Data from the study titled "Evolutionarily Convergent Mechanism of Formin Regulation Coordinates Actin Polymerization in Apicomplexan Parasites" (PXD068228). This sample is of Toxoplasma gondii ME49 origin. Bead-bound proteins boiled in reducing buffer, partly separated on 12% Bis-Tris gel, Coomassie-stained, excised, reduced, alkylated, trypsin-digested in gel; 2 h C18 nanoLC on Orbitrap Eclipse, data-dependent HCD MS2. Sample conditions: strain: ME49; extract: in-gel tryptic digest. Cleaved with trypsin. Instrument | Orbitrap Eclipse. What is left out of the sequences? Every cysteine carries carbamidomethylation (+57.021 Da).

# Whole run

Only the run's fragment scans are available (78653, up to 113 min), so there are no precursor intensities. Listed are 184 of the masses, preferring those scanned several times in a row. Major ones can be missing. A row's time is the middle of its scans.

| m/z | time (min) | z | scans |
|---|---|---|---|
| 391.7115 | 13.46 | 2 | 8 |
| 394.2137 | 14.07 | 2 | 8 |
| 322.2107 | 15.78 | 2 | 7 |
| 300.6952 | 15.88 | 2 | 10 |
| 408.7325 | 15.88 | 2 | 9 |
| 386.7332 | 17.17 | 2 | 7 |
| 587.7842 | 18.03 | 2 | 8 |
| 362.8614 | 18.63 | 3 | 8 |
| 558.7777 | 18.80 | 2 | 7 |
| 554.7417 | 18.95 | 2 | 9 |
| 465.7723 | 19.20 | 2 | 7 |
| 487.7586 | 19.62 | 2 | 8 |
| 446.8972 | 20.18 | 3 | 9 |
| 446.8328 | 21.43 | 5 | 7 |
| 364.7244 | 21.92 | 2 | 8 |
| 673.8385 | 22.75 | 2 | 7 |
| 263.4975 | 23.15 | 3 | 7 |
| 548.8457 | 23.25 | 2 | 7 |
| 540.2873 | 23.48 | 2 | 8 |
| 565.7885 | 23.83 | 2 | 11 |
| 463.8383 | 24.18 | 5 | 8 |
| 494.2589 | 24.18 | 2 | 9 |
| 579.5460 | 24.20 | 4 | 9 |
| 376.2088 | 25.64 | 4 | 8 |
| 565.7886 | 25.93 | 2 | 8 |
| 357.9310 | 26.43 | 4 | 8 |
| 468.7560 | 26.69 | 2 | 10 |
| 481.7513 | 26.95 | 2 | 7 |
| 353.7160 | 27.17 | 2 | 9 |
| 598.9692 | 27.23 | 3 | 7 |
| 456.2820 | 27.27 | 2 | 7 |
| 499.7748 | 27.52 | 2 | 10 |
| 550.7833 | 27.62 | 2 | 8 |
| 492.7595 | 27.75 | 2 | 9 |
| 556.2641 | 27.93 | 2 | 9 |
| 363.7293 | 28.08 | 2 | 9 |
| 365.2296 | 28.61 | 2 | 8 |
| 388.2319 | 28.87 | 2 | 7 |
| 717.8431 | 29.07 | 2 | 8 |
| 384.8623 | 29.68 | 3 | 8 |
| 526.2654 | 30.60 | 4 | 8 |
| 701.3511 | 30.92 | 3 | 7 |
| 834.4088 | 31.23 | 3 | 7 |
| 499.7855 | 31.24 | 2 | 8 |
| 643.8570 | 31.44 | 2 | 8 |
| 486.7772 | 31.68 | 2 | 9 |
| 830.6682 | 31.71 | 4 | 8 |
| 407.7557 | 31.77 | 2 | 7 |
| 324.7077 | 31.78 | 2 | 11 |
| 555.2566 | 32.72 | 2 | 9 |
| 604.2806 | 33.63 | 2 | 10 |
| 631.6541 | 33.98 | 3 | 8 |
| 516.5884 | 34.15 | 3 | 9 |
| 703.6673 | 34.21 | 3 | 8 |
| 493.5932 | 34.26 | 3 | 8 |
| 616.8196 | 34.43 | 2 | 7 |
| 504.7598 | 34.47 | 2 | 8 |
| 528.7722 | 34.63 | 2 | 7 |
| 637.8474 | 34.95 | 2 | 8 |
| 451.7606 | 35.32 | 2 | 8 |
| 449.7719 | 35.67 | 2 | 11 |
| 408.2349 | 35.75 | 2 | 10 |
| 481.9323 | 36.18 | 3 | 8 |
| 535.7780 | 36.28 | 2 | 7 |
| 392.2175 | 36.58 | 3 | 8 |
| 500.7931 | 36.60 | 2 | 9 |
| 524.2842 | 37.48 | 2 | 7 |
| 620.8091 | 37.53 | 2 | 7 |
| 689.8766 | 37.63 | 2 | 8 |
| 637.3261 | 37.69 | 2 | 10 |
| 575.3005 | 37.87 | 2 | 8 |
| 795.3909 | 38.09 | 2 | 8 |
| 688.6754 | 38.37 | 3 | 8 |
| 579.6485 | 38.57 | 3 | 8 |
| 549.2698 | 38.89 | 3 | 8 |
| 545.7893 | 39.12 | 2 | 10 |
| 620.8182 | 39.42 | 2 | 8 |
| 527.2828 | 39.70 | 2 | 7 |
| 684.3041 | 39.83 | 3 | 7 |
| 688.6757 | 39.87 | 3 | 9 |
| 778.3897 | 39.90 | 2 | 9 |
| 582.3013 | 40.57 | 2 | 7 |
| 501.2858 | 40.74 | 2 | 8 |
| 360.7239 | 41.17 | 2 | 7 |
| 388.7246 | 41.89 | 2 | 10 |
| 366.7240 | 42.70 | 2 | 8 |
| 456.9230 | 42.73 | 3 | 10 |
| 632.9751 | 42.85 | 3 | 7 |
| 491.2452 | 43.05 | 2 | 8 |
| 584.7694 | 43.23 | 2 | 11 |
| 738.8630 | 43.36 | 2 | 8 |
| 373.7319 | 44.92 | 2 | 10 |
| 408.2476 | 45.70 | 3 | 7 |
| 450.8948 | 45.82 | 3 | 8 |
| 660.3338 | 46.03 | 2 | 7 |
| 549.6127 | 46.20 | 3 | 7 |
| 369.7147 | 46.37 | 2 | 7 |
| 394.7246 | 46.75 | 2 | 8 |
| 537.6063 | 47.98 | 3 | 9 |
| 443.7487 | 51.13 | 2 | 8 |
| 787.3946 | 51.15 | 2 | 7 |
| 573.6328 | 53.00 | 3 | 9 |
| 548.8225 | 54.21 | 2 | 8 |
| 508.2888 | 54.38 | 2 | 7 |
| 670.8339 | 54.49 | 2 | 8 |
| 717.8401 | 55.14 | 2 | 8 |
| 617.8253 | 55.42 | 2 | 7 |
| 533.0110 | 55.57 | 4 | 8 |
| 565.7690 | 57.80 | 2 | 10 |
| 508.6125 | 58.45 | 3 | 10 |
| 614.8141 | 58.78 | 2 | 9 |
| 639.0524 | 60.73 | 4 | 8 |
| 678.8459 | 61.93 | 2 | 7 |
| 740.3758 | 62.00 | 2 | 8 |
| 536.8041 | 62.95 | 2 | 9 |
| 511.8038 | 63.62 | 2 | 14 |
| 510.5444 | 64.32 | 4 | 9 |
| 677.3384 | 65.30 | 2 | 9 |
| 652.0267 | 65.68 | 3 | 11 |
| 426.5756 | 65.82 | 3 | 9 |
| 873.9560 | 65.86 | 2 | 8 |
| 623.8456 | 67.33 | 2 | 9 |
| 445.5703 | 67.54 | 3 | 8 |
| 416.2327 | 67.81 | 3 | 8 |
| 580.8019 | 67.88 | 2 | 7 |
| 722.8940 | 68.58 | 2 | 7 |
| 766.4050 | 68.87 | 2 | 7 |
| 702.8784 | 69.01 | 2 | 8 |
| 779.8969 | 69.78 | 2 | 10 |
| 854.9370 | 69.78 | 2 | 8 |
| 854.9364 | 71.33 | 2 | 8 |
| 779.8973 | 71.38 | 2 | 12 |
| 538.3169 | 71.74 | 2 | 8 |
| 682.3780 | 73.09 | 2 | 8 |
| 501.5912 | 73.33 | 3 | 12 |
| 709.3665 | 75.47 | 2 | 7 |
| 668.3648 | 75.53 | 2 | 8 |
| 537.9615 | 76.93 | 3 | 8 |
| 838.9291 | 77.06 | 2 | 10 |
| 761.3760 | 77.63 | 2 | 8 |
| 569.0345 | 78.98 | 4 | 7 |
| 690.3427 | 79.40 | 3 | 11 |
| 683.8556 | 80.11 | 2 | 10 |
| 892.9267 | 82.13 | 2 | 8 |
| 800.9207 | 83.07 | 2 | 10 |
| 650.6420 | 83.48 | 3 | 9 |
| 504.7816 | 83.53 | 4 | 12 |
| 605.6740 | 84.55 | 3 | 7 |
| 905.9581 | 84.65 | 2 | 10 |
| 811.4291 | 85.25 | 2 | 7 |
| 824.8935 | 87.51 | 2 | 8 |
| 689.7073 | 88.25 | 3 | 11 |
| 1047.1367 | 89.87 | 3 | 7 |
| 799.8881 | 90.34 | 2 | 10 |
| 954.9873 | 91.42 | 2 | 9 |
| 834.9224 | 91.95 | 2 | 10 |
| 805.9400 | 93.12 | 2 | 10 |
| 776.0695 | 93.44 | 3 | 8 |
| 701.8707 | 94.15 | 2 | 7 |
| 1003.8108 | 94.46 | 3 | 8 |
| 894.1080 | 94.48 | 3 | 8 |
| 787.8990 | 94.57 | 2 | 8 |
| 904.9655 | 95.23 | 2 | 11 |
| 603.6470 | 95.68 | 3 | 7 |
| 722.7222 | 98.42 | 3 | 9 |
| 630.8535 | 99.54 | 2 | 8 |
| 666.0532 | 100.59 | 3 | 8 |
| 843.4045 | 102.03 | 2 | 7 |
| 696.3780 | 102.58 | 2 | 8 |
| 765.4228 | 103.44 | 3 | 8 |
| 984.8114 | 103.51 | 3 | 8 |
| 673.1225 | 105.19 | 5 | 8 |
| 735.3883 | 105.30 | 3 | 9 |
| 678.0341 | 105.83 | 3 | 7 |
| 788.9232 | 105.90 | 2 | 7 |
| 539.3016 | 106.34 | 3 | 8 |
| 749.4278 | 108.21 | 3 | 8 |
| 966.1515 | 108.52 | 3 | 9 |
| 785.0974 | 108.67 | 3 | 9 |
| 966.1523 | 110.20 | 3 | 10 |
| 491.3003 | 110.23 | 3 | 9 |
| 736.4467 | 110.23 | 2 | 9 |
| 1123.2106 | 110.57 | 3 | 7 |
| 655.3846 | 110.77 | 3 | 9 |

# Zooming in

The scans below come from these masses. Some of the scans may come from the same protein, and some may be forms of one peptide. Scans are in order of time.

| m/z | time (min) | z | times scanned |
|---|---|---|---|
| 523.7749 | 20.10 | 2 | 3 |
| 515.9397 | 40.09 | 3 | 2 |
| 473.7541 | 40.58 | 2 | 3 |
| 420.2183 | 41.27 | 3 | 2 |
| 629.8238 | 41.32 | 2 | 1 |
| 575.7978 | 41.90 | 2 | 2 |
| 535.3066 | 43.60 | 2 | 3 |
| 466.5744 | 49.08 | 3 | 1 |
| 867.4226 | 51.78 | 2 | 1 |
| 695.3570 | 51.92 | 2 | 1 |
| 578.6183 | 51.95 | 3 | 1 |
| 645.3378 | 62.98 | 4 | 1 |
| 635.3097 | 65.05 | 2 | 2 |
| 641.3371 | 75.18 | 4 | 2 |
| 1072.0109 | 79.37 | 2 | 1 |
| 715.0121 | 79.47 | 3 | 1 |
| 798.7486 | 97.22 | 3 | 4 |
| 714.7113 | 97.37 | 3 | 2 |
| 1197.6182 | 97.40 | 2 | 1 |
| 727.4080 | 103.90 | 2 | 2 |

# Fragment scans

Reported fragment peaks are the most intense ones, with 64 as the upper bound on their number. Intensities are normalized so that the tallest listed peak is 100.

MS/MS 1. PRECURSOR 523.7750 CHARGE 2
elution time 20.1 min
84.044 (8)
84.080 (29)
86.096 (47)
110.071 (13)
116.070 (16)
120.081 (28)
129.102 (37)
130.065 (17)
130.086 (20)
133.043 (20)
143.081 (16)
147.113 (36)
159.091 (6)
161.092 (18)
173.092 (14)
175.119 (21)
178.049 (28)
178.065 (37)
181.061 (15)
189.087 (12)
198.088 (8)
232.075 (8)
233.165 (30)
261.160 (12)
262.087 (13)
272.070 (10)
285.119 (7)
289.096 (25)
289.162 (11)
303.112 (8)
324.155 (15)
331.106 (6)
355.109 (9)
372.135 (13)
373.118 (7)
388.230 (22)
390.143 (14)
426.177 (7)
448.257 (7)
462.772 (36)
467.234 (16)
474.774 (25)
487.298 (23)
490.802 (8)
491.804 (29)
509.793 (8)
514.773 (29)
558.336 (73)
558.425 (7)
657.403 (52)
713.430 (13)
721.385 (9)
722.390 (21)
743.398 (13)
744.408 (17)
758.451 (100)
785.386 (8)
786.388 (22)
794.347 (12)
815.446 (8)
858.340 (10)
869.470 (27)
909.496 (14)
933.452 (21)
Sequence: CQTVAVVGGR
Confidence: firm, 99%
From: RNA helicase (TGME49_298020, S8GUE5)
Identified fragments:
175.12 → y1 +R
289.16 → y3 +GG
388.23 → y4 +V
487.30 → y5 +V
558.34 → y6 +A
657.40 → y7 +V
758.45 → y8 +T
289.10 → b2 +CQ
390.14 → b3 +T
272.07 → b2-NH3
372.14 → b3-H2O
373.12 → b3-NH3
133.04 → a1
514.77 → p-H2O^2
84.04 → immonium Q-NH3

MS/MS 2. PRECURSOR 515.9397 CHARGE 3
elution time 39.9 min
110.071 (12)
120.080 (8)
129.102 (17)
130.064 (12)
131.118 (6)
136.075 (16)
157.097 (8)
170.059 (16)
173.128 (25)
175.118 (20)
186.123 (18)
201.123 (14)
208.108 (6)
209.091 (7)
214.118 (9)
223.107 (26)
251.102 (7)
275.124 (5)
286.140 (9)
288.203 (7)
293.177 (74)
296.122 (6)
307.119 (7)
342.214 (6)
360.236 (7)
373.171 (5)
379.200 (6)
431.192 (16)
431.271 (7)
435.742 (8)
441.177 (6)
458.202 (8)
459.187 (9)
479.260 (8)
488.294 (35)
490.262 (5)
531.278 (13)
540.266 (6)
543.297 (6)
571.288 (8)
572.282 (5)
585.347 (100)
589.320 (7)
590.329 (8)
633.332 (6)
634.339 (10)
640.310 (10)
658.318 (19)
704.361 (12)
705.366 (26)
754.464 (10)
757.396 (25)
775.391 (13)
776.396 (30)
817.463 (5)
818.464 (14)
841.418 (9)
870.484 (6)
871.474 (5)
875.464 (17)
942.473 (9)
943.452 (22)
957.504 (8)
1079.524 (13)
Sequence: QPSYISIGDPGAGKR
Confidence: firm, 99%
From: RNA helicase (TGME49_298020, S8GUE5)
Identified fragments:
175.12 → y1 +R
360.24 → y3 +GK
431.27 → y4 +A
488.29 → y5 +G
585.35 → y6 +P
293.18 → y6^2
757.40 → y8 +GD
379.20 → y8^2
870.48 → y9 +I
435.74 → y9^2
957.50 → y10 +S
479.26 → y10^2
208.11 → b2-H2O
209.09 → b2-NH3
296.12 → b3-NH3
458.20 → b4-H2O
459.19 → b4-NH3
571.29 → b5-H2O
658.32 → b6-H2O
943.45 → b9-H2O
173.13 → int IS-CO
186.12 → int GK
201.12 → int IS
223.11 → int SY-CO
251.10 → int SY
286.14 → int IGD
373.17 → int SIGD
136.08 → immonium Y

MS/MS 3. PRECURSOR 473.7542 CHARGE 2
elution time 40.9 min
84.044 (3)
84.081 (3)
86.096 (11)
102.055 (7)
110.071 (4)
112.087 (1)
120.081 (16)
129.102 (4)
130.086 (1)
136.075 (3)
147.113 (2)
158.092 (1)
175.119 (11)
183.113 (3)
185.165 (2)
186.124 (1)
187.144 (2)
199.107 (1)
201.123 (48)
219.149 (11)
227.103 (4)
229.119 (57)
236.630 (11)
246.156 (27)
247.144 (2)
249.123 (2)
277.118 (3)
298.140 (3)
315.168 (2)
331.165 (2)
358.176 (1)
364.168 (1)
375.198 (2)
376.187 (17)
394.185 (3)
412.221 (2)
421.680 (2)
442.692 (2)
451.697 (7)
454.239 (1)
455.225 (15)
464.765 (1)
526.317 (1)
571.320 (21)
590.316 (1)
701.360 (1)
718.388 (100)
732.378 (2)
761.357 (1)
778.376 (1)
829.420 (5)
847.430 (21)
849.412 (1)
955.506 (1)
Sequence: VEFVPEAR
Confidence: firm, 99%
From: RNA helicase (TGME49_298020, S8GUE5)
Identified fragments:
175.12 → y1 +R
246.16 → y2 +A
375.20 → y3 +E
236.63 → y4^2 +P
571.32 → y5 +V
718.39 → y6 +F
847.43 → y7 +E
229.12 → b2 +VE
376.19 → b3 +F
158.09 → y1-NH3
454.24 → y4-H2O
455.23 → y4-NH3
829.42 → y7-H2O
358.18 → b3-H2O
201.12 → a2
199.11 → int PE-CO
219.15 → int FV-CO
227.10 → int PE
247.14 → int FV
249.12 → int EF-CO
277.12 → int EF
298.14 → int PEA
84.04 → immonium E-H2O
102.06 → immonium E
112.09 → immonium R-NH3
120.08 → immonium F

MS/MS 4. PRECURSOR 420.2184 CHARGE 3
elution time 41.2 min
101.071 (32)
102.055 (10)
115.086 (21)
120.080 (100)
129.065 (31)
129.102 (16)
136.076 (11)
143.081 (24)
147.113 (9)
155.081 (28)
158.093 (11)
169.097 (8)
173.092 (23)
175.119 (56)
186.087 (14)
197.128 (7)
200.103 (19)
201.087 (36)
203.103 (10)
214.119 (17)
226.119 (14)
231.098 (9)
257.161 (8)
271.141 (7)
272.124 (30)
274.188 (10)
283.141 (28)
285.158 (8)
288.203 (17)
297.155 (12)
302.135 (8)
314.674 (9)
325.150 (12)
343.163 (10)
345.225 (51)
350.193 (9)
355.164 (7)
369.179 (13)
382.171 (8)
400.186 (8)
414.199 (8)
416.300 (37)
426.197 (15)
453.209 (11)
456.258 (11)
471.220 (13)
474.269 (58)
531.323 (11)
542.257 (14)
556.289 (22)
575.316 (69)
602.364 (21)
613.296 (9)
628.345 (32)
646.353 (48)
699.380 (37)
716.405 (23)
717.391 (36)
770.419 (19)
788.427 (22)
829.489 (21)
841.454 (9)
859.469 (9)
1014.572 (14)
Sequence: GAAEAAAAATEAVR
Confidence: firm, 99%
From: RNA helicase (TGME49_298020, S8GUE5)
Identified fragments:
175.12 → y1 +R
274.19 → y2 +V
345.23 → y3 +A
474.27 → y4 +E
575.32 → y5 +T
646.35 → y6 +A
717.39 → y7 +A
788.43 → y8 +A
859.47 → y9 +A
129.07 → b2 +GA
200.10 → b3 +A
400.19 → b5 +EA
471.22 → b6 +A
542.26 → b7 +A
613.30 → b8 +A
158.09 → y1-NH3
257.16 → y2-NH3
456.26 → y4-H2O
628.35 → y6-H2O
314.67 → y6-H2O^2
699.38 → y7-H2O
350.19 → y7-H2O^2
770.42 → y8-H2O
841.45 → y9-H2O
382.17 → b5-H2O
453.21 → b6-H2O
101.07 → a2
115.09 → int AA-CO
143.08 → int AA
155.08 → int AT-H2O
173.09 → int AT
201.09 → int AE
203.10 → int TE-CO
214.12 → int AAA
231.10 → int TE
272.12 → int AAE
285.16 → int AAAA
302.14 → int ATE
343.16 → int AAEA
102.06 → immonium E

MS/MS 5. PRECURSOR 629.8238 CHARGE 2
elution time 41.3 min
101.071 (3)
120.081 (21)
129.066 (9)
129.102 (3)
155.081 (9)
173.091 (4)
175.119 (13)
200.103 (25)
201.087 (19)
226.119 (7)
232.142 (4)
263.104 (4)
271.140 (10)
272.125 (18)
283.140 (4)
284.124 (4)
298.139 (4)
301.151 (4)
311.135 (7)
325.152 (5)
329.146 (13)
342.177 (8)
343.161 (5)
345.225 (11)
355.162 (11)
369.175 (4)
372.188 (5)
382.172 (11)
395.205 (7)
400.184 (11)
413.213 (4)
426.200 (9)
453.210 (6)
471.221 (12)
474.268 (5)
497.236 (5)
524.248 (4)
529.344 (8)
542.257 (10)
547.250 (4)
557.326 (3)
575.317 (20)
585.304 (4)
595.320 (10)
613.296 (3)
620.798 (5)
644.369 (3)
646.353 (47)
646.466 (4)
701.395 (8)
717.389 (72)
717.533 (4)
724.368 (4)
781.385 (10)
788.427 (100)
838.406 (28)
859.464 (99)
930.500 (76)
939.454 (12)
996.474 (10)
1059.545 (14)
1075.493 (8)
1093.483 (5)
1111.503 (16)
Same neutral mass as scan 4, in a different charge state and at about the same time. Shared peaks include scan 4's y1, y3, y4, y5, y6, y7, y8 and y9.
Sequence: GAAEAAAAATEAVR
Confidence: firm, 99%
From: RNA helicase (TGME49_298020, S8GUE5)
Identified fragments:
175.12 → y1 +R
345.23 → y3 +AV
474.27 → y4 +E
575.32 → y5 +T
646.35 → y6 +A
717.39 → y7 +A
788.43 → y8 +A
859.46 → y9 +A
930.50 → y10 +A
1059.55 → y11 +E
129.07 → b2 +GA
200.10 → b3 +A
329.15 → b4 +E
400.18 → b5 +A
471.22 → b6 +A
542.26 → b7 +A
613.30 → b8 +A
311.14 → b4-H2O
382.17 → b5-H2O
453.21 → b6-H2O
524.25 → b7-H2O
101.07 → a2
301.15 → a4
372.19 → a5
585.30 → a8
155.08 → int AT-H2O
173.09 → int AT
201.09 → int AE
272.13 → int AAE
343.16 → int AAEA

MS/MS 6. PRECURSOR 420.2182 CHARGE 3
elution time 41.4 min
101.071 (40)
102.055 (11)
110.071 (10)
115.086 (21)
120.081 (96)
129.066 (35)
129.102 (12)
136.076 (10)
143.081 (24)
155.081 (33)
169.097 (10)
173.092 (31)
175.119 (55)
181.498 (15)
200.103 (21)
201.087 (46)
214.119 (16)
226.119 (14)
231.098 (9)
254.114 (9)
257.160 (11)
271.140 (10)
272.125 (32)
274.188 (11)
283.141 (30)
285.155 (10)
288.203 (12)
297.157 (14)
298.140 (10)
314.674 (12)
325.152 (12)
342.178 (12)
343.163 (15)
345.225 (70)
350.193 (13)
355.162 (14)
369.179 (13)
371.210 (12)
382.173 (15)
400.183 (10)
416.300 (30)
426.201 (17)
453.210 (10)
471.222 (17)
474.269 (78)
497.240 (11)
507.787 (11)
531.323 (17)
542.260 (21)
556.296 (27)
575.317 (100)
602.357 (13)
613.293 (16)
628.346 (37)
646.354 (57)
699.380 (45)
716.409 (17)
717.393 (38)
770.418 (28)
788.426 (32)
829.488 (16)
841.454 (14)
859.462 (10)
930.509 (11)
The same neutral mass as scan 5, at another charge and at about the same time. Recurring here: scan 5's y3, y4, y5, y6, y7, y8, y9 and y10.
Sequence: GAAEAAAAATEAVR
Confidence: firm, 99%
From: RNA helicase (TGME49_298020, S8GUE5)
Identified fragments:
175.12 → y1 +R
274.19 → y2 +V
345.23 → y3 +A
474.27 → y4 +E
575.32 → y5 +T
646.35 → y6 +A
717.39 → y7 +A
788.43 → y8 +A
859.46 → y9 +A
930.51 → y10 +A
129.07 → b2 +GA
200.10 → b3 +A
400.18 → b5 +EA
471.22 → b6 +A
542.26 → b7 +A
613.29 → b8 +A
257.16 → y2-NH3
628.35 → y6-H2O
314.67 → y6-H2O^2
699.38 → y7-H2O
350.19 → y7-H2O^2
770.42 → y8-H2O
841.45 → y9-H2O
382.17 → b5-H2O
453.21 → b6-H2O
101.07 → a2
115.09 → int AA-CO
143.08 → int AA
155.08 → int AT-H2O
173.09 → int AT
201.09 → int AE
214.12 → int AAA
231.10 → int TE
254.11 → int AAE-H2O
272.13 → int AAE
285.16 → int AAAA
343.16 → int AAEA
102.06 → immonium E

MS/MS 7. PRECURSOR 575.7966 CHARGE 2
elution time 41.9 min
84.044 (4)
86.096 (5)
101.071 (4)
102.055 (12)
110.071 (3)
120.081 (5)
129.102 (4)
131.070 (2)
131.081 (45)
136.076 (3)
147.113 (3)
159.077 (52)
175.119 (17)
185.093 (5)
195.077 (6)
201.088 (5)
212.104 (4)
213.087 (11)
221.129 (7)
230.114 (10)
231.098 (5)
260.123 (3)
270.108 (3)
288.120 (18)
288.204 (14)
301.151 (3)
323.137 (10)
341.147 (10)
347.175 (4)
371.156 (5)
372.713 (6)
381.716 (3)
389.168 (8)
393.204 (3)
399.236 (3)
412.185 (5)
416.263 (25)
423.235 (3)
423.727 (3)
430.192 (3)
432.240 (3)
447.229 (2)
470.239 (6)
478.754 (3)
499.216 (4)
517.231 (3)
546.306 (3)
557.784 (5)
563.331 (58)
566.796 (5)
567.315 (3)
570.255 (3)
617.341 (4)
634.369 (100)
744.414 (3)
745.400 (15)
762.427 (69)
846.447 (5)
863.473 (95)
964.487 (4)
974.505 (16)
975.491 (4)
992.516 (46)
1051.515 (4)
Sequence: SAETQAFQLR
Confidence: firm, 99%
From: RNA helicase (TGME49_298020, S8GUE5)
Identified fragments:
175.12 → y1 +R
288.20 → y2 +L
416.26 → y3 +Q
563.33 → y4 +F
634.37 → y5 +A
762.43 → y6 +Q
381.72 → y6^2
863.47 → y7 +T
432.24 → y7^2
992.52 → y8 +E
159.08 → b2 +SA
288.12 → b3 +E
389.17 → b4 +T
517.23 → b5 +Q
399.24 → y3-NH3
546.31 → y4-NH3
617.34 → y5-NH3
745.40 → y6-NH3
846.45 → y7-NH3
423.24 → y7-H2O^2
423.73 → y7-NH3^2
974.51 → y8-H2O
975.49 → y8-NH3
270.11 → b3-H2O
371.16 → b4-H2O
499.22 → b5-H2O
570.26 → b6-H2O
131.08 → a2
260.12 → a3
566.80 → p-H2O^2
201.09 → int AE
212.10 → int TQ-H2O
213.09 → int ET-H2O
230.11 → int TQ
231.10 → int ET
301.15 → int TQA
347.18 → int QAF
430.19 → int AETQ
84.04 → immonium E-H2O
86.10 → immonium L/I
101.07 → immonium Q
102.06 → immonium E
120.08 → immonium F

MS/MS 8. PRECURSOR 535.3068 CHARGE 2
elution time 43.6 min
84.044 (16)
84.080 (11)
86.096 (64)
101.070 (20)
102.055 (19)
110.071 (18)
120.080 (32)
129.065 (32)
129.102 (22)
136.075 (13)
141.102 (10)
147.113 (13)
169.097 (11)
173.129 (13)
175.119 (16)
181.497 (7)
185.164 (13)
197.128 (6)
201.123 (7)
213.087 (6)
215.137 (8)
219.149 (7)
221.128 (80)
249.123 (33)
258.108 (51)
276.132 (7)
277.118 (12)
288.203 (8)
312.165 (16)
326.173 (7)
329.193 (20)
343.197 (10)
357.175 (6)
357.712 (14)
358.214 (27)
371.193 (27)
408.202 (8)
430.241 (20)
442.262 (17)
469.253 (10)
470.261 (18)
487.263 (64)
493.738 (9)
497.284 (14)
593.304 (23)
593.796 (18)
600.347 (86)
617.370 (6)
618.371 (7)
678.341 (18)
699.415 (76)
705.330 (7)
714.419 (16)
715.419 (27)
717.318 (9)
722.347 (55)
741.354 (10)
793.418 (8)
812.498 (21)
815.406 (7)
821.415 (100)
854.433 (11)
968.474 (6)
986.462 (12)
Sequence: GAEIVIGTPGR
Confidence: firm, 99%
From: RNA helicase (TGME49_298020, S8GUE5)
Identified fragments:
175.12 → y1 +R
329.19 → y3 +PG
430.24 → y4 +T
487.26 → y5 +G
600.35 → y6 +I
699.42 → y7 +V
812.50 → y8 +I
129.07 → b2 +GA
258.11 → b3 +E
371.19 → b4 +I
470.26 → b5 +V
312.17 → y3-NH3
469.25 → y5-H2O
101.07 → a2
343.20 → a4
84.04 → immonium E-H2O
86.10 → immonium L/I
102.06 → immonium E

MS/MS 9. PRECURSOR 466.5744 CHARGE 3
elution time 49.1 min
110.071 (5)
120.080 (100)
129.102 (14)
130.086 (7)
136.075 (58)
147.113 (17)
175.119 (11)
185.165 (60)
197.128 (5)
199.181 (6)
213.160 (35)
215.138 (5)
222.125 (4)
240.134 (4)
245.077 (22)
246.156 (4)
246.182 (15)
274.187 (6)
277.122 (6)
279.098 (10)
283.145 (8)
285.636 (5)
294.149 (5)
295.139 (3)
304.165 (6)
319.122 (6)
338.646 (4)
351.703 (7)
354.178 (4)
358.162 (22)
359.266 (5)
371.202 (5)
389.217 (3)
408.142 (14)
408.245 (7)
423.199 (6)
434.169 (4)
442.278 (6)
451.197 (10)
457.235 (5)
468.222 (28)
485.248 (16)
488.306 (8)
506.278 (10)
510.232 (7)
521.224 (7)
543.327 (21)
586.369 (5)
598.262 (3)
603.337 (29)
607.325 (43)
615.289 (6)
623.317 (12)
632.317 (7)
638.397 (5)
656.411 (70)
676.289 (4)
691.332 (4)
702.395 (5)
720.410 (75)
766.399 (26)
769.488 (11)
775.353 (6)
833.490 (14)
Sequence: KQNNFYDELVK
Confidence: firm, 99%
From: RNA helicase (TGME49_298020, S8GUE5)
Identified fragments:
147.11 → y1 +K
246.18 → y2 +V
359.27 → y3 +L
488.31 → y4 +E
603.34 → y5 +D
766.40 → y6 +Y
457.24 → y7^2 +F
371.20 → b3 +KQN
485.25 → b4 +N
632.32 → b5 +F
129.10 → y1-H2O
130.09 → y1-NH3
240.13 → b2-NH3
120.08 → b2-H2O^2
354.18 → b3-NH3
468.22 → b4-NH3
615.29 → b5-NH3
358.16 → int DEL
408.14 → int YDE
521.22 → int YDEL
136.08 → immonium Y

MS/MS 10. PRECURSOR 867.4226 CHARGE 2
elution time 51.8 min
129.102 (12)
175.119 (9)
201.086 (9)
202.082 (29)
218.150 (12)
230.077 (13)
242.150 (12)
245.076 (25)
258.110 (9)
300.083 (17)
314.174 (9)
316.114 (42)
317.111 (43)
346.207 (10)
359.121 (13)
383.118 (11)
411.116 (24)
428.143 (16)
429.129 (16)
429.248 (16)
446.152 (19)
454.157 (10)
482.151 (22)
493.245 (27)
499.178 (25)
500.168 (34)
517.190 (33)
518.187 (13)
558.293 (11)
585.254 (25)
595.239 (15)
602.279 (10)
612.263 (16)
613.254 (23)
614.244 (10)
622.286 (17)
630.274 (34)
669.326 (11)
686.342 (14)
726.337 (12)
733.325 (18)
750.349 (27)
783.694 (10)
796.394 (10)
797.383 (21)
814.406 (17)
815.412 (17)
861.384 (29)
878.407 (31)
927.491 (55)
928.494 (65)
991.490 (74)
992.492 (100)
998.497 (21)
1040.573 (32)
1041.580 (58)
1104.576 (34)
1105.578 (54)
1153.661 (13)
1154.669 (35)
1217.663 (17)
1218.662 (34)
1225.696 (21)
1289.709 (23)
Sequence: SNDEALILQQEM[+15.9949]QAK
Confidence: firm, 99%
From: RNA helicase (TGME49_298020, S8GUE5)
Identified fragments:
218.15 → y2 +AK
346.21 → y3 +Q
493.25 → y4 +M[+15.9949]
622.29 → y5 +E
750.35 → y6 +Q
878.41 → y7 +Q
991.49 → y8 +L
1104.58 → y9 +I
1217.66 → y10 +L
202.08 → b2 +SN
317.11 → b3 +D
446.15 → b4 +E
517.19 → b5 +A
630.27 → b6 +L
129.10 → y1-H2O
429.25 → y4-CH4SO
558.29 → y5-CH4SO
733.33 → y6-NH3
814.41 → y7-CH4SO
861.38 → y7-NH3
927.49 → y8-CH4SO
1040.57 → y9-CH4SO
1153.66 → y10-CH4SO
300.08 → b3-NH3
428.14 → b4-H2O
429.13 → b4-NH3
499.18 → b5-H2O
500.17 → b5-NH3
612.26 → b6-H2O
613.25 → b6-NH3
726.34 → b7-NH3
602.28 → a6
314.17 → int EAL
316.11 → int DEA
359.12 → int NDE
815.41 → y7-CH4SO+i
928.49 → y8-CH4SO+i

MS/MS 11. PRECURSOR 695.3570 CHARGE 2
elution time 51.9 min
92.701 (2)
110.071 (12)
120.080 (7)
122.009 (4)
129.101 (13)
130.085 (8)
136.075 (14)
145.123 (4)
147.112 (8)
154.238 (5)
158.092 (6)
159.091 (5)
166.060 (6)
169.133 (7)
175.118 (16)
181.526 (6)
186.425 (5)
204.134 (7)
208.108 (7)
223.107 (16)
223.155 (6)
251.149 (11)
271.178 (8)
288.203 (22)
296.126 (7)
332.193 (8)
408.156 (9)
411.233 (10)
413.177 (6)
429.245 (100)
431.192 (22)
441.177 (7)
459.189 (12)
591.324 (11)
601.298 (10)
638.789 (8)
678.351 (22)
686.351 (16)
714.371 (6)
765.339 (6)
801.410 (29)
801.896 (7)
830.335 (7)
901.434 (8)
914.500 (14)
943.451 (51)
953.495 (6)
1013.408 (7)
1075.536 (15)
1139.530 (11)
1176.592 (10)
Relative to scan 2, this peptide measures about 156.10 Da lighter. Shifted by that mass: that scan's y3 to 204.13 (y2 here), y5 to 332.19 (y4 here), y6 to 429.25 (y5 here), y8 to 601.30 (y7 here), y9 to 714.37 (y8 here).
Sequence: QPSYISIGDPGAGK
Confidence: firm, 99%
From: RNA helicase (TGME49_298020, S8GUE5)
Identified fragments:
147.11 → y1 +K
204.13 → y2 +G
332.19 → y4 +GA
429.25 → y5 +P
601.30 → y7 +GD
714.37 → y8 +I
801.41 → y9 +S
914.50 → y10 +I
129.10 → y1-H2O
130.09 → y1-NH3
208.11 → b2-H2O
296.13 → b3-NH3
459.19 → b4-NH3
943.45 → b9-H2O
686.35 → p-H2O^2
136.08 → immonium Y

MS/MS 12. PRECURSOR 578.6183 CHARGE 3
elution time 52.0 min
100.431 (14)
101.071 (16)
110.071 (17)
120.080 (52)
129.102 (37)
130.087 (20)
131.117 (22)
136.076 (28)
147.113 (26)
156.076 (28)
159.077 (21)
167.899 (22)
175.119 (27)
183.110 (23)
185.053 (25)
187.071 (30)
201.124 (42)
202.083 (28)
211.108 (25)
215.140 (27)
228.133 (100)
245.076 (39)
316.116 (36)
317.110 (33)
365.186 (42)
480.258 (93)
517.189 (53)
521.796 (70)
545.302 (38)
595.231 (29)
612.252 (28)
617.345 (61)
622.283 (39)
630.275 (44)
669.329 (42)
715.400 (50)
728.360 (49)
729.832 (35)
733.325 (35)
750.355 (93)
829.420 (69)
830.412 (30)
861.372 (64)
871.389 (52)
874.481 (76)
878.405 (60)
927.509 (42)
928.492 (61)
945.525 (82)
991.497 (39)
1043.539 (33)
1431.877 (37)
The same neutral mass as scan 10, at another charge and at about the same time. Shared peaks include that scan's b2, b3, b5, b6, y5, y6, y7 and y8.
Sequence: SNDEALILQQEM[+15.9949]QAK
Confidence: firm, 99%
From: RNA helicase (TGME49_298020, S8GUE5)
Identified fragments:
147.11 → y1 +K
622.28 → y5
750.36 → y6 +Q
878.41 → y7 +Q
991.50 → y8 +L
202.08 → b2 +SN
317.11 → b3 +D
517.19 → b5 +EA
630.28 → b6 +L
129.10 → y1-H2O
130.09 → y1-NH3
201.12 → y2-NH3
733.33 → y6-NH3
861.37 → y7-NH3
185.05 → b2-NH3
316.12 → int DEA
101.07 → immonium Q

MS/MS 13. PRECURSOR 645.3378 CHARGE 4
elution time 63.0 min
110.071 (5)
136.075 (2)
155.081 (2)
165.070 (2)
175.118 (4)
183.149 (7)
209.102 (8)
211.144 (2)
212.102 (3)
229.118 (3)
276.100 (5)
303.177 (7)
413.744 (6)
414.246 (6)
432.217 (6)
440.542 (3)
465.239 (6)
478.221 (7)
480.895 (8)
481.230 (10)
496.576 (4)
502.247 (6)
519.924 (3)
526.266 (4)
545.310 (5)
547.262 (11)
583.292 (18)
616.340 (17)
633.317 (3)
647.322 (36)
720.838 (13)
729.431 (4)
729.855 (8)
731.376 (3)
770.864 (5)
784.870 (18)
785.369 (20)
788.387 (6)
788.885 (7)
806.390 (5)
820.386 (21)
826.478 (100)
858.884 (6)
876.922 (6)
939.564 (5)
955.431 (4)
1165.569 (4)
Sequence: HANYDRPTPIQM[+15.9949]QAIPIALEQR
Confidence: firm, 99%
From: RNA helicase (TGME49_298020, S8GUE5)
Identified fragments:
175.12 → y1 +R
303.18 → y2 +Q
432.22 → y3 +E
545.31 → y4 +L
616.34 → y5 +A
729.43 → y6 +I
826.48 → y7 +P
413.74 → y7^2
939.56 → y8 +I
209.10 → b2 +HA
955.43 → b8
478.22 → b8^2
1165.57 → b10 +PI
583.29 → b10^2
647.32 → b11^2 +Q
720.84 → b12^2 +M[+15.9949]
480.90 → b12^3
784.87 → b13^2 +Q
820.39 → b14^2 +A
547.26 → b14^3
876.92 → b15^2 +I
183.15 → int PI-CO
211.14 → int PI
276.10 → int QM[+15.9949]
110.07 → immonium H
136.08 → immonium Y
414.25 → y7^2+i
481.23 → b12^3+i
785.37 → b13^2+i

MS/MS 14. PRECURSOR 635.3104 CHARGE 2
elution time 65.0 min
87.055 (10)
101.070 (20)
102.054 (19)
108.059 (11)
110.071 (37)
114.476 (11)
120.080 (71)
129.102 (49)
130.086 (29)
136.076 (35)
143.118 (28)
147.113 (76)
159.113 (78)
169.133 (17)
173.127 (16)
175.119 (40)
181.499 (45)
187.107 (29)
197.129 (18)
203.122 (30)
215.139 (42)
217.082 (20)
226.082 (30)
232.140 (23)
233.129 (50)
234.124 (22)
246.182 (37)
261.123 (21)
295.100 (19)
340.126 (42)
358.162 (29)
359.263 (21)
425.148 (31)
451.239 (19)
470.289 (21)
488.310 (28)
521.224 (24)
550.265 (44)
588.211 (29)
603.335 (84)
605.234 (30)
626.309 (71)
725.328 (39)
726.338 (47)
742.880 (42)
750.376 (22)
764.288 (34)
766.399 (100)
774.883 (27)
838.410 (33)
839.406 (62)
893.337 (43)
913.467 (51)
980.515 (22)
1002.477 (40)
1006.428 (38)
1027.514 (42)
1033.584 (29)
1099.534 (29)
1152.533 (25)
Against scan 9, this peptide measures about 128.10 Da lighter. Recurring here: that scan's y1, y2, y3, y4, y5 and y6.
Sequence: QNNFYDELVK
Confidence: firm, 99%
From: RNA helicase (TGME49_298020, S8GUE5)
Identified fragments:
147.11 → y1 +K
246.18 → y2 +V
359.26 → y3 +L
488.31 → y4 +E
603.34 → y5 +D
766.40 → y6 +Y
913.47 → y7 +F
1027.51 → y8 +N
129.10 → y1-H2O
130.09 → y1-NH3
226.08 → b2-NH3
340.13 → b3-NH3
893.34 → b7-H2O
1006.43 → b8-H2O
101.07 → a1
626.31 → p-H2O^2
358.16 → int DEL
521.22 → int YDEL
87.06 → immonium N
102.05 → immonium E
120.08 → immonium F
136.08 → immonium Y

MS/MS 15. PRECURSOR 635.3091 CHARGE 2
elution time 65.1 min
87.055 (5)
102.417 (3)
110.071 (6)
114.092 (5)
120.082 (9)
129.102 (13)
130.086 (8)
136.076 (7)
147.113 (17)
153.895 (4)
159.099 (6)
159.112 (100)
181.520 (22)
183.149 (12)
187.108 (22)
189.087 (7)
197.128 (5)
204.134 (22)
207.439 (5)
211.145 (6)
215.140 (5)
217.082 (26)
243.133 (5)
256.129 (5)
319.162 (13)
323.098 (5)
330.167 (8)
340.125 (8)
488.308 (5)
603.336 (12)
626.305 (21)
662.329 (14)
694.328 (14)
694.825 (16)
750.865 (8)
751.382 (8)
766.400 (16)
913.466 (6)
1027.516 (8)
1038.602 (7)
The same precursor as scan 14 and at about the same time. Recurring here: that scan's y1, y4, y5, y6, y7 and y8.
Sequence: QNNFYDELVK
Confidence: firm, 99%
From: RNA helicase (TGME49_298020, S8GUE5)
Identified fragments:
147.11 → y1 +K
488.31 → y4 +ELV
603.34 → y5 +D
766.40 → y6 +Y
913.47 → y7 +F
1027.52 → y8 +N
129.10 → y1-H2O
130.09 → y1-NH3
340.13 → b3-NH3
626.31 → p-H2O^2
87.06 → immonium N
120.08 → immonium F
136.08 → immonium Y

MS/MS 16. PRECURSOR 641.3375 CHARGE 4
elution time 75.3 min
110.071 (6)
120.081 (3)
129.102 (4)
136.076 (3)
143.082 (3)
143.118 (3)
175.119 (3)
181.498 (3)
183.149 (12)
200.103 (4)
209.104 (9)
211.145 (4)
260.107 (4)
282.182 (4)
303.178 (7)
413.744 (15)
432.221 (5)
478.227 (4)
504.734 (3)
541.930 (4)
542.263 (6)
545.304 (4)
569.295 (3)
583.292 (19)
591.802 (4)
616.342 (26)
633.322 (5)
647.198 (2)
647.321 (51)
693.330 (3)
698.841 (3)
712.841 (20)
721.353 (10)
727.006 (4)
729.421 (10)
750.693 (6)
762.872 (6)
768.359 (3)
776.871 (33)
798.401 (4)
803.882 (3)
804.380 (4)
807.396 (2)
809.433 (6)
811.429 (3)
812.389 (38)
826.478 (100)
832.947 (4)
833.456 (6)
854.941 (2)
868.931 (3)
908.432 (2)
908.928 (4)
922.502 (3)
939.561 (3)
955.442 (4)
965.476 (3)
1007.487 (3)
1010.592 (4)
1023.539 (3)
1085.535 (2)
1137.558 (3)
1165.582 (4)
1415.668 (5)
Against scan 13, the neutral mass is about 16.00 Da lighter. Shared peaks include that scan's y2, y3, y4, y5, y6, y7, y7^2 and y8. Moved by the same mass, divided by the ion's charge: scan 13's b12^2 to 712.84, b13^2 to 776.87, b14^2 to 812.39, b14^3 to 541.93, b15^2 to 868.93.
Sequence: HANYDRPTPIQMQAIPIALEQR
Confidence: firm, 99%
From: RNA helicase (TGME49_298020, S8GUE5)
Identified fragments:
175.12 → y1 +R
303.18 → y2 +Q
432.22 → y3 +E
545.30 → y4 +L
616.34 → y5 +A
729.42 → y6 +I
826.48 → y7 +P
413.74 → y7^2
939.56 → y8 +I
1010.59 → y9 +A
209.10 → b2 +HA
955.44 → b8
478.23 → b8^2
1165.58 → b10 +PI
583.29 → b10^2
647.32 → b11^2 +Q
712.84 → b12^2 +M
776.87 → b13^2 +Q
812.39 → b14^2 +A
541.93 → b14^3
868.93 → b15^2 +I
768.36 → b13-NH3^2
803.88 → b14-NH3^2
183.15 → int PI-CO
200.10 → int QA
211.15 → int PI
260.11 → int QM
282.18 → int AIP
110.07 → immonium H
136.08 → immonium Y
542.26 → b14^3+i
804.38 → b14-NH3^2+i

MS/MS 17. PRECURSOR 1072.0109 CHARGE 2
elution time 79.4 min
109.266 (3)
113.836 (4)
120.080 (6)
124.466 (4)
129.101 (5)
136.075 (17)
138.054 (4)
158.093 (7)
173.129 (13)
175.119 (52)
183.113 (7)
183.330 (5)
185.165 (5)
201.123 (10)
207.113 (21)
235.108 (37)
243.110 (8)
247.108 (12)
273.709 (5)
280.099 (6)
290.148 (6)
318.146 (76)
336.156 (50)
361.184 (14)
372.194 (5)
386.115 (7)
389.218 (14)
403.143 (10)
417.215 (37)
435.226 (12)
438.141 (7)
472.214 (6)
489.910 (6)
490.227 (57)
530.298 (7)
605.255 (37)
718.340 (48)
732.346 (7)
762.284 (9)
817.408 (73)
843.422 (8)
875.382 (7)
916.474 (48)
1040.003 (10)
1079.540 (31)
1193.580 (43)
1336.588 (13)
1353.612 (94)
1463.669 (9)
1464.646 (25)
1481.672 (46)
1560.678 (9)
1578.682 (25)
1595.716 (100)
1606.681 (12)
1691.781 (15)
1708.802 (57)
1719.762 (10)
Sequence: AYTVLNQCNYVVLDEADR
Confidence: firm, 99%
From: RNA helicase (TGME49_298020, S8GUE5)
Identified fragments:
175.12 → y1 +R
290.15 → y2 +D
361.18 → y3 +A
490.23 → y4 +E
605.26 → y5 +D
718.34 → y6 +L
817.41 → y7 +V
916.47 → y8 +V
1079.54 → y9 +Y
1193.58 → y10 +N
1353.61 → y11 +C
1481.67 → y12 +Q
1595.72 → y13 +N
1708.80 → y14 +L
235.11 → b2 +AY
336.16 → b3 +T
435.23 → b4 +V
158.09 → y1-NH3
472.21 → y4-H2O
1336.59 → y11-NH3
1463.67 → y12-H2O
1464.65 → y12-NH3
1578.68 → y13-NH3
1691.78 → y14-NH3
318.15 → b3-H2O
417.22 → b4-H2O
530.30 → b5-H2O
207.11 → a2
173.13 → int TV-CO
183.11 → int TV-H2O
201.12 → int TV
243.11 → int NQ
403.14 → int NQC
136.08 → immonium Y

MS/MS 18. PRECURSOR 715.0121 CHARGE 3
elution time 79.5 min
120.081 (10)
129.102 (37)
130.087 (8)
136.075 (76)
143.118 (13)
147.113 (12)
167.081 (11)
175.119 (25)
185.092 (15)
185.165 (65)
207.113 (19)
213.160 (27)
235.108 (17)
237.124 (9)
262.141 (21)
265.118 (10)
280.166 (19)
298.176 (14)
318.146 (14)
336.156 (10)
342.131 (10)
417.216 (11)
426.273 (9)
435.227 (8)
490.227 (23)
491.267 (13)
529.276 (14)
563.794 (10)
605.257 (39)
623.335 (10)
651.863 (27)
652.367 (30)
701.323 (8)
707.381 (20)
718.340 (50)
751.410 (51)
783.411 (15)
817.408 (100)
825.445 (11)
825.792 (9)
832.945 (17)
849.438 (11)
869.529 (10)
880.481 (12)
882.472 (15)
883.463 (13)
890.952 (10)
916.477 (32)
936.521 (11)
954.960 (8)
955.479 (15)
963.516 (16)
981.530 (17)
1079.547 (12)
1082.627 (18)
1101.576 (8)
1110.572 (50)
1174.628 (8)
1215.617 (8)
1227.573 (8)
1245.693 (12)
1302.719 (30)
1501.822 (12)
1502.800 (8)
Same neutral mass as scan 17, in a different charge state and at about the same time. Recurring here: that scan's b4, y1, y4, y5, y6, y7, y8 and y9.
Sequence: AYTVLNQCNYVVLDEADR
Confidence: firm, 99%
From: RNA helicase (TGME49_298020, S8GUE5)
Identified fragments:
175.12 → y1 +R
490.23 → y4 +EAD
605.26 → y5 +D
718.34 → y6 +L
817.41 → y7 +V
916.48 → y8 +V
1079.55 → y9 +Y
954.96 → y16^2
235.11 → b2 +AY
336.16 → b3 +T
435.23 → b4 +V
701.32 → y6-NH3
318.15 → b3-H2O
417.22 → b4-H2O
207.11 → a2
136.08 → immonium Y
Probably mixed in: IVPSIKPEDLTYAQGYGGVRPQLIDK, 4+, precursor 715.14. Ions: y1 147.11, b2 213.16, y2 262.14, y7 869.53, y11 1245.69, y12 1302.72, y14 1501.82

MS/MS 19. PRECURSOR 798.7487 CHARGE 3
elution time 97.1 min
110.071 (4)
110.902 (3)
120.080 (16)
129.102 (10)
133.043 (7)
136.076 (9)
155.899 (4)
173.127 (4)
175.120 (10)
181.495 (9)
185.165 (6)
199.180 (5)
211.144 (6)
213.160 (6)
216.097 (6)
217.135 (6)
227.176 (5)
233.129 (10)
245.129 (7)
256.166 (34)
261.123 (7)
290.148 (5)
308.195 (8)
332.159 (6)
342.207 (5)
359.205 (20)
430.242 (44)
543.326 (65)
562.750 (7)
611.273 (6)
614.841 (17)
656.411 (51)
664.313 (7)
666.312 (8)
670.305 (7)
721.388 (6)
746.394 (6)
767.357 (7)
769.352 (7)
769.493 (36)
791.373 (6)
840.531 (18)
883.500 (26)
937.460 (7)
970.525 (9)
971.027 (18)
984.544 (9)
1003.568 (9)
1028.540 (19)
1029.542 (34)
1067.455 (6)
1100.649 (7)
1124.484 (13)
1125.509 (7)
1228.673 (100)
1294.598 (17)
Sequence: GLPPLNEDTGQDGPYALILAPSR
Confidence: good, 90%
From: RNA helicase (TGME49_298020, S8GUE5)
Identified fragments:
175.12 → y1 +R
359.21 → y3 +PS
430.24 → y4 +A
543.33 → y5 +L
656.41 → y6 +I
769.49 → y7 +L
840.53 → y8 +A
1100.65 → y10 +PY
721.39 → b7
937.46 → b9 +DT
1294.60 → b13
308.20 → int LPP
332.16 → int PYA
666.31 → int PPLNED
670.31 → int PLNEDT
136.08 → immonium Y

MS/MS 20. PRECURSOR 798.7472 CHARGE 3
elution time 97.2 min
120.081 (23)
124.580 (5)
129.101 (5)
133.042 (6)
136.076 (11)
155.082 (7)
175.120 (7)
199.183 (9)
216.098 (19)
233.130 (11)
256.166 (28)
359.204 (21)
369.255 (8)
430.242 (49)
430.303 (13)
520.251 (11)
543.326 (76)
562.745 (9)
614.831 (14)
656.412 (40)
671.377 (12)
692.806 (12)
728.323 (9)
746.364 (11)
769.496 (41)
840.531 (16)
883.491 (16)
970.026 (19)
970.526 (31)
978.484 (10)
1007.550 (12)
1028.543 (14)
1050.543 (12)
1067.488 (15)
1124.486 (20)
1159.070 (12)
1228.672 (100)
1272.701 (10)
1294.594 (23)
Same precursor as scan 19 and at about the same time. The peaks in common include that scan's b13, y1, y3, y4, y5, y6, y7 and y8.
Sequence: GLPPLNEDTGQDGPYALILAPSR
Confidence: good, 90%
From: RNA helicase (TGME49_298020, S8GUE5)
Identified fragments:
175.12 → y1 +R
359.20 → y3 +PS
430.24 → y4 +A
543.33 → y5 +L
656.41 → y6 +I
769.50 → y7 +L
840.53 → y8 +A
1272.70 → y12
1294.59 → b13
136.08 → immonium Y

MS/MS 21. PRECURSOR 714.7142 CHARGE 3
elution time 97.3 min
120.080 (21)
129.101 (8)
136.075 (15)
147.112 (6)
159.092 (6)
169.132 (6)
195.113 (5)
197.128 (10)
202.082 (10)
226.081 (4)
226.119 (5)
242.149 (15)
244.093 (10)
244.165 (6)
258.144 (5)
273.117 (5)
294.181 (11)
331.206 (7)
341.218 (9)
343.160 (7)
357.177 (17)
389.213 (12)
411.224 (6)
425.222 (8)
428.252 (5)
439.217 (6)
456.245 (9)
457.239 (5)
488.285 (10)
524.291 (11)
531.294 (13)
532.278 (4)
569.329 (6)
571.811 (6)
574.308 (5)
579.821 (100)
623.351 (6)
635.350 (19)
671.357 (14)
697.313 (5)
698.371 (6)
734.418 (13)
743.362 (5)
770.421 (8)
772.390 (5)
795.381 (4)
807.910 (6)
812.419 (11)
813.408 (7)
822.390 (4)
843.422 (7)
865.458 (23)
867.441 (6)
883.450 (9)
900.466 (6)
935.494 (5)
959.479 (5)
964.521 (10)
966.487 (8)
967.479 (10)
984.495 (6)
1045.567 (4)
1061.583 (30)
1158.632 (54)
Sequence: LQDVLENATPPVMVFVNQK
Confidence: firm, 99%
From: RNA helicase (TGME49_298020, S8GUE5)
Identified fragments:
147.11 → y1 +K
389.21 → y3 +NQ
195.11 → y3^2
488.29 → y4 +V
635.35 → y5 +F
734.42 → y6 +V
865.46 → y7 +M
964.52 → y8 +V
1061.58 → y9 +P
531.29 → y9^2
1158.63 → y10 +P
579.82 → y10^2
242.15 → b2 +LQ
357.18 → b3 +D
456.25 → b4 +V
569.33 → b5 +L
698.37 → b6 +E
812.42 → b7 +N
883.45 → b8 +A
984.50 → b9 +T
129.10 → y1-H2O
258.14 → y2-NH3
439.22 → b4-NH3
795.38 → b7-NH3
966.49 → b9-H2O
967.48 → b9-NH3
428.25 → a4
169.13 → int PV-CO
197.13 → int PV
244.09 → int QD
294.18 → int PPV
343.16 → int QDV
425.22 → int PPVM
524.29 → int PPVMV
574.31 → int PVMVF
671.36 → int PPVMVF
120.08 → immonium F

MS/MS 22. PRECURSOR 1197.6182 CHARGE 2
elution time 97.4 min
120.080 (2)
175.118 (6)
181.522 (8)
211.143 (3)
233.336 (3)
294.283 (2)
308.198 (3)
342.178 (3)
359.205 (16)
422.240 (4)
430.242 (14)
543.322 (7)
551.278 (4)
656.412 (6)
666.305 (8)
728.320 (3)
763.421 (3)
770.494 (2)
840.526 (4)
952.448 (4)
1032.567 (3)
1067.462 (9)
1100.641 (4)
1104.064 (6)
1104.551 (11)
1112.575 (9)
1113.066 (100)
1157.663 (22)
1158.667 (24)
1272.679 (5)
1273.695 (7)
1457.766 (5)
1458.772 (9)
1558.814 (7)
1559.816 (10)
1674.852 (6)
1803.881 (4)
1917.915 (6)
Same neutral mass as scan 20, in a different charge state and at about the same time. Shared peaks include that scan's y1, y3, y4, y5, y6, y8 and y12.
Sequence: GLPPLNEDTGQDGPYALILAPSR
Confidence: firm, 99%
From: RNA helicase (TGME49_298020, S8GUE5)
Identified fragments:
175.12 → y1 +R
359.21 → y3 +PS
430.24 → y4 +A
543.32 → y5 +L
656.41 → y6 +I
840.53 → y8 +AL
1100.64 → y10 +PY
1157.66 → y11 +G
1272.68 → y12 +D
1457.77 → y14 +GQ
1558.81 → y15 +T
342.18 → y3-NH3
422.24 → int PPLN
551.28 → int PPLNE
666.31 → int PPLNED
1158.67 → y11+i
1458.77 → y14+i
1559.82 → y15+i

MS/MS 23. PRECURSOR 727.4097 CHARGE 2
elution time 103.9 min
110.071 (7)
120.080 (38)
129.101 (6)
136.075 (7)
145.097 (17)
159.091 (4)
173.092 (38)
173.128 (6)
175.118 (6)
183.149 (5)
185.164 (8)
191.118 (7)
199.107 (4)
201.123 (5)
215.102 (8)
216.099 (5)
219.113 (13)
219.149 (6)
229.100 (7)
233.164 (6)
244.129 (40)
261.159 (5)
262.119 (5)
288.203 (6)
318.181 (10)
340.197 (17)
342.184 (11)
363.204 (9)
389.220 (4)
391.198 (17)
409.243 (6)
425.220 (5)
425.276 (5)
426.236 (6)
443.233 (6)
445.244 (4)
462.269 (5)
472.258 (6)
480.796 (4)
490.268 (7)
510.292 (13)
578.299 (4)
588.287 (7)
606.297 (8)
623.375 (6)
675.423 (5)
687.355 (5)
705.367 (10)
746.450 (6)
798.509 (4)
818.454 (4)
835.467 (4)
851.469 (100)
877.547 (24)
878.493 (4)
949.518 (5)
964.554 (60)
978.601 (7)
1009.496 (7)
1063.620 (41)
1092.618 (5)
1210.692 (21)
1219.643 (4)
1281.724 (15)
Sequence: TAAFVLPMLTYVK
Confidence: firm, 99%
From: RNA helicase (TGME49_298020, S8GUE5)
Identified fragments:
409.24 → y3 +YVK
510.29 → y4 +T
623.38 → y5 +L
851.47 → y7 +PM
426.24 → y7^2
964.55 → y8 +L
1063.62 → y9 +V
1210.69 → y10 +F
1281.72 → y11 +A
173.09 → b2 +TA
244.13 → b3 +A
391.20 → b4 +F
490.27 → b5 +V
129.10 → y1-H2O
472.26 → b5-H2O
145.10 → a2
363.20 → a4
462.27 → a5
191.12 → int AF-CO
219.11 → int AF
229.10 → int PM
318.18 → int AFV
342.18 → int LPM
389.22 → int AAFV
443.23 → int PMLT
606.30 → int PMLTY
705.37 → int PMLTYV
120.08 → immonium F
136.08 → immonium Y

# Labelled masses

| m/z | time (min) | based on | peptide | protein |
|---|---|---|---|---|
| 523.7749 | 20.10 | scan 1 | CQTVAVVGGR | RNA helicase (S8GUE5) |
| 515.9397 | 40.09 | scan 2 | QPSYISIGDPGAGKR | RNA helicase (S8GUE5) |
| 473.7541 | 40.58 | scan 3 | VEFVPEAR | RNA helicase (S8GUE5) |
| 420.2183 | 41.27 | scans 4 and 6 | GAAEAAAAATEAVR | RNA helicase (S8GUE5) |
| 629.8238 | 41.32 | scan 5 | GAAEAAAAATEAVR | RNA helicase (S8GUE5) |
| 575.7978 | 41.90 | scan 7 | SAETQAFQLR | RNA helicase (S8GUE5) |
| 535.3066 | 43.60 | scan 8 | GAEIVIGTPGR | RNA helicase (S8GUE5) |
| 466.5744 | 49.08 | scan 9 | KQNNFYDELVK | RNA helicase (S8GUE5) |
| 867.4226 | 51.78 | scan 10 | SNDEALILQQEM[+15.9949]QAK | RNA helicase (S8GUE5) |
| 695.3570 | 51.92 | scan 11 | QPSYISIGDPGAGK | RNA helicase (S8GUE5) |
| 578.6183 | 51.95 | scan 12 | SNDEALILQQEM[+15.9949]QAK | RNA helicase (S8GUE5) |
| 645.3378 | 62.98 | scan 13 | HANYDRPTPIQM[+15.9949]QAIPIALEQR | RNA helicase (S8GUE5) |
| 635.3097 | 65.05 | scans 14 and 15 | QNNFYDELVK | RNA helicase (S8GUE5) |
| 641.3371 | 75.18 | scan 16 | HANYDRPTPIQMQAIPIALEQR | RNA helicase (S8GUE5) |
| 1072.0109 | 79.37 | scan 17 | AYTVLNQCNYVVLDEADR | RNA helicase (S8GUE5) |
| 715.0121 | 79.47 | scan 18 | AYTVLNQCNYVVLDEADR | RNA helicase (S8GUE5) |
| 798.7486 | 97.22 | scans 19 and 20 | GLPPLNEDTGQDGPYALILAPSR | RNA helicase (S8GUE5) |
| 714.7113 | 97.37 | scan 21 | LQDVLENATPPVMVFVNQK | RNA helicase (S8GUE5) |
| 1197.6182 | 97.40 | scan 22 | GLPPLNEDTGQDGPYALILAPSR | RNA helicase (S8GUE5) |
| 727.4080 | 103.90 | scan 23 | TAAFVLPMLTYVK | RNA helicase (S8GUE5) |

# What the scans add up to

- Scans 1, 2, 3, 4, 5, 6, 7, 8, 9, 10, 11, 12, 13, 14, 15, 16, 17, 18, 19, 20, 21, 22 and 23: 15 peptides of RNA helicase (TGME49_298020, S8GUE5). These scans cover residues 644-654, 667-680, 754-775, 788-823, 842-861, 863-873, 881-898, 922-936, 966-980, 986-993 and 998-1016 of its 1158 residues.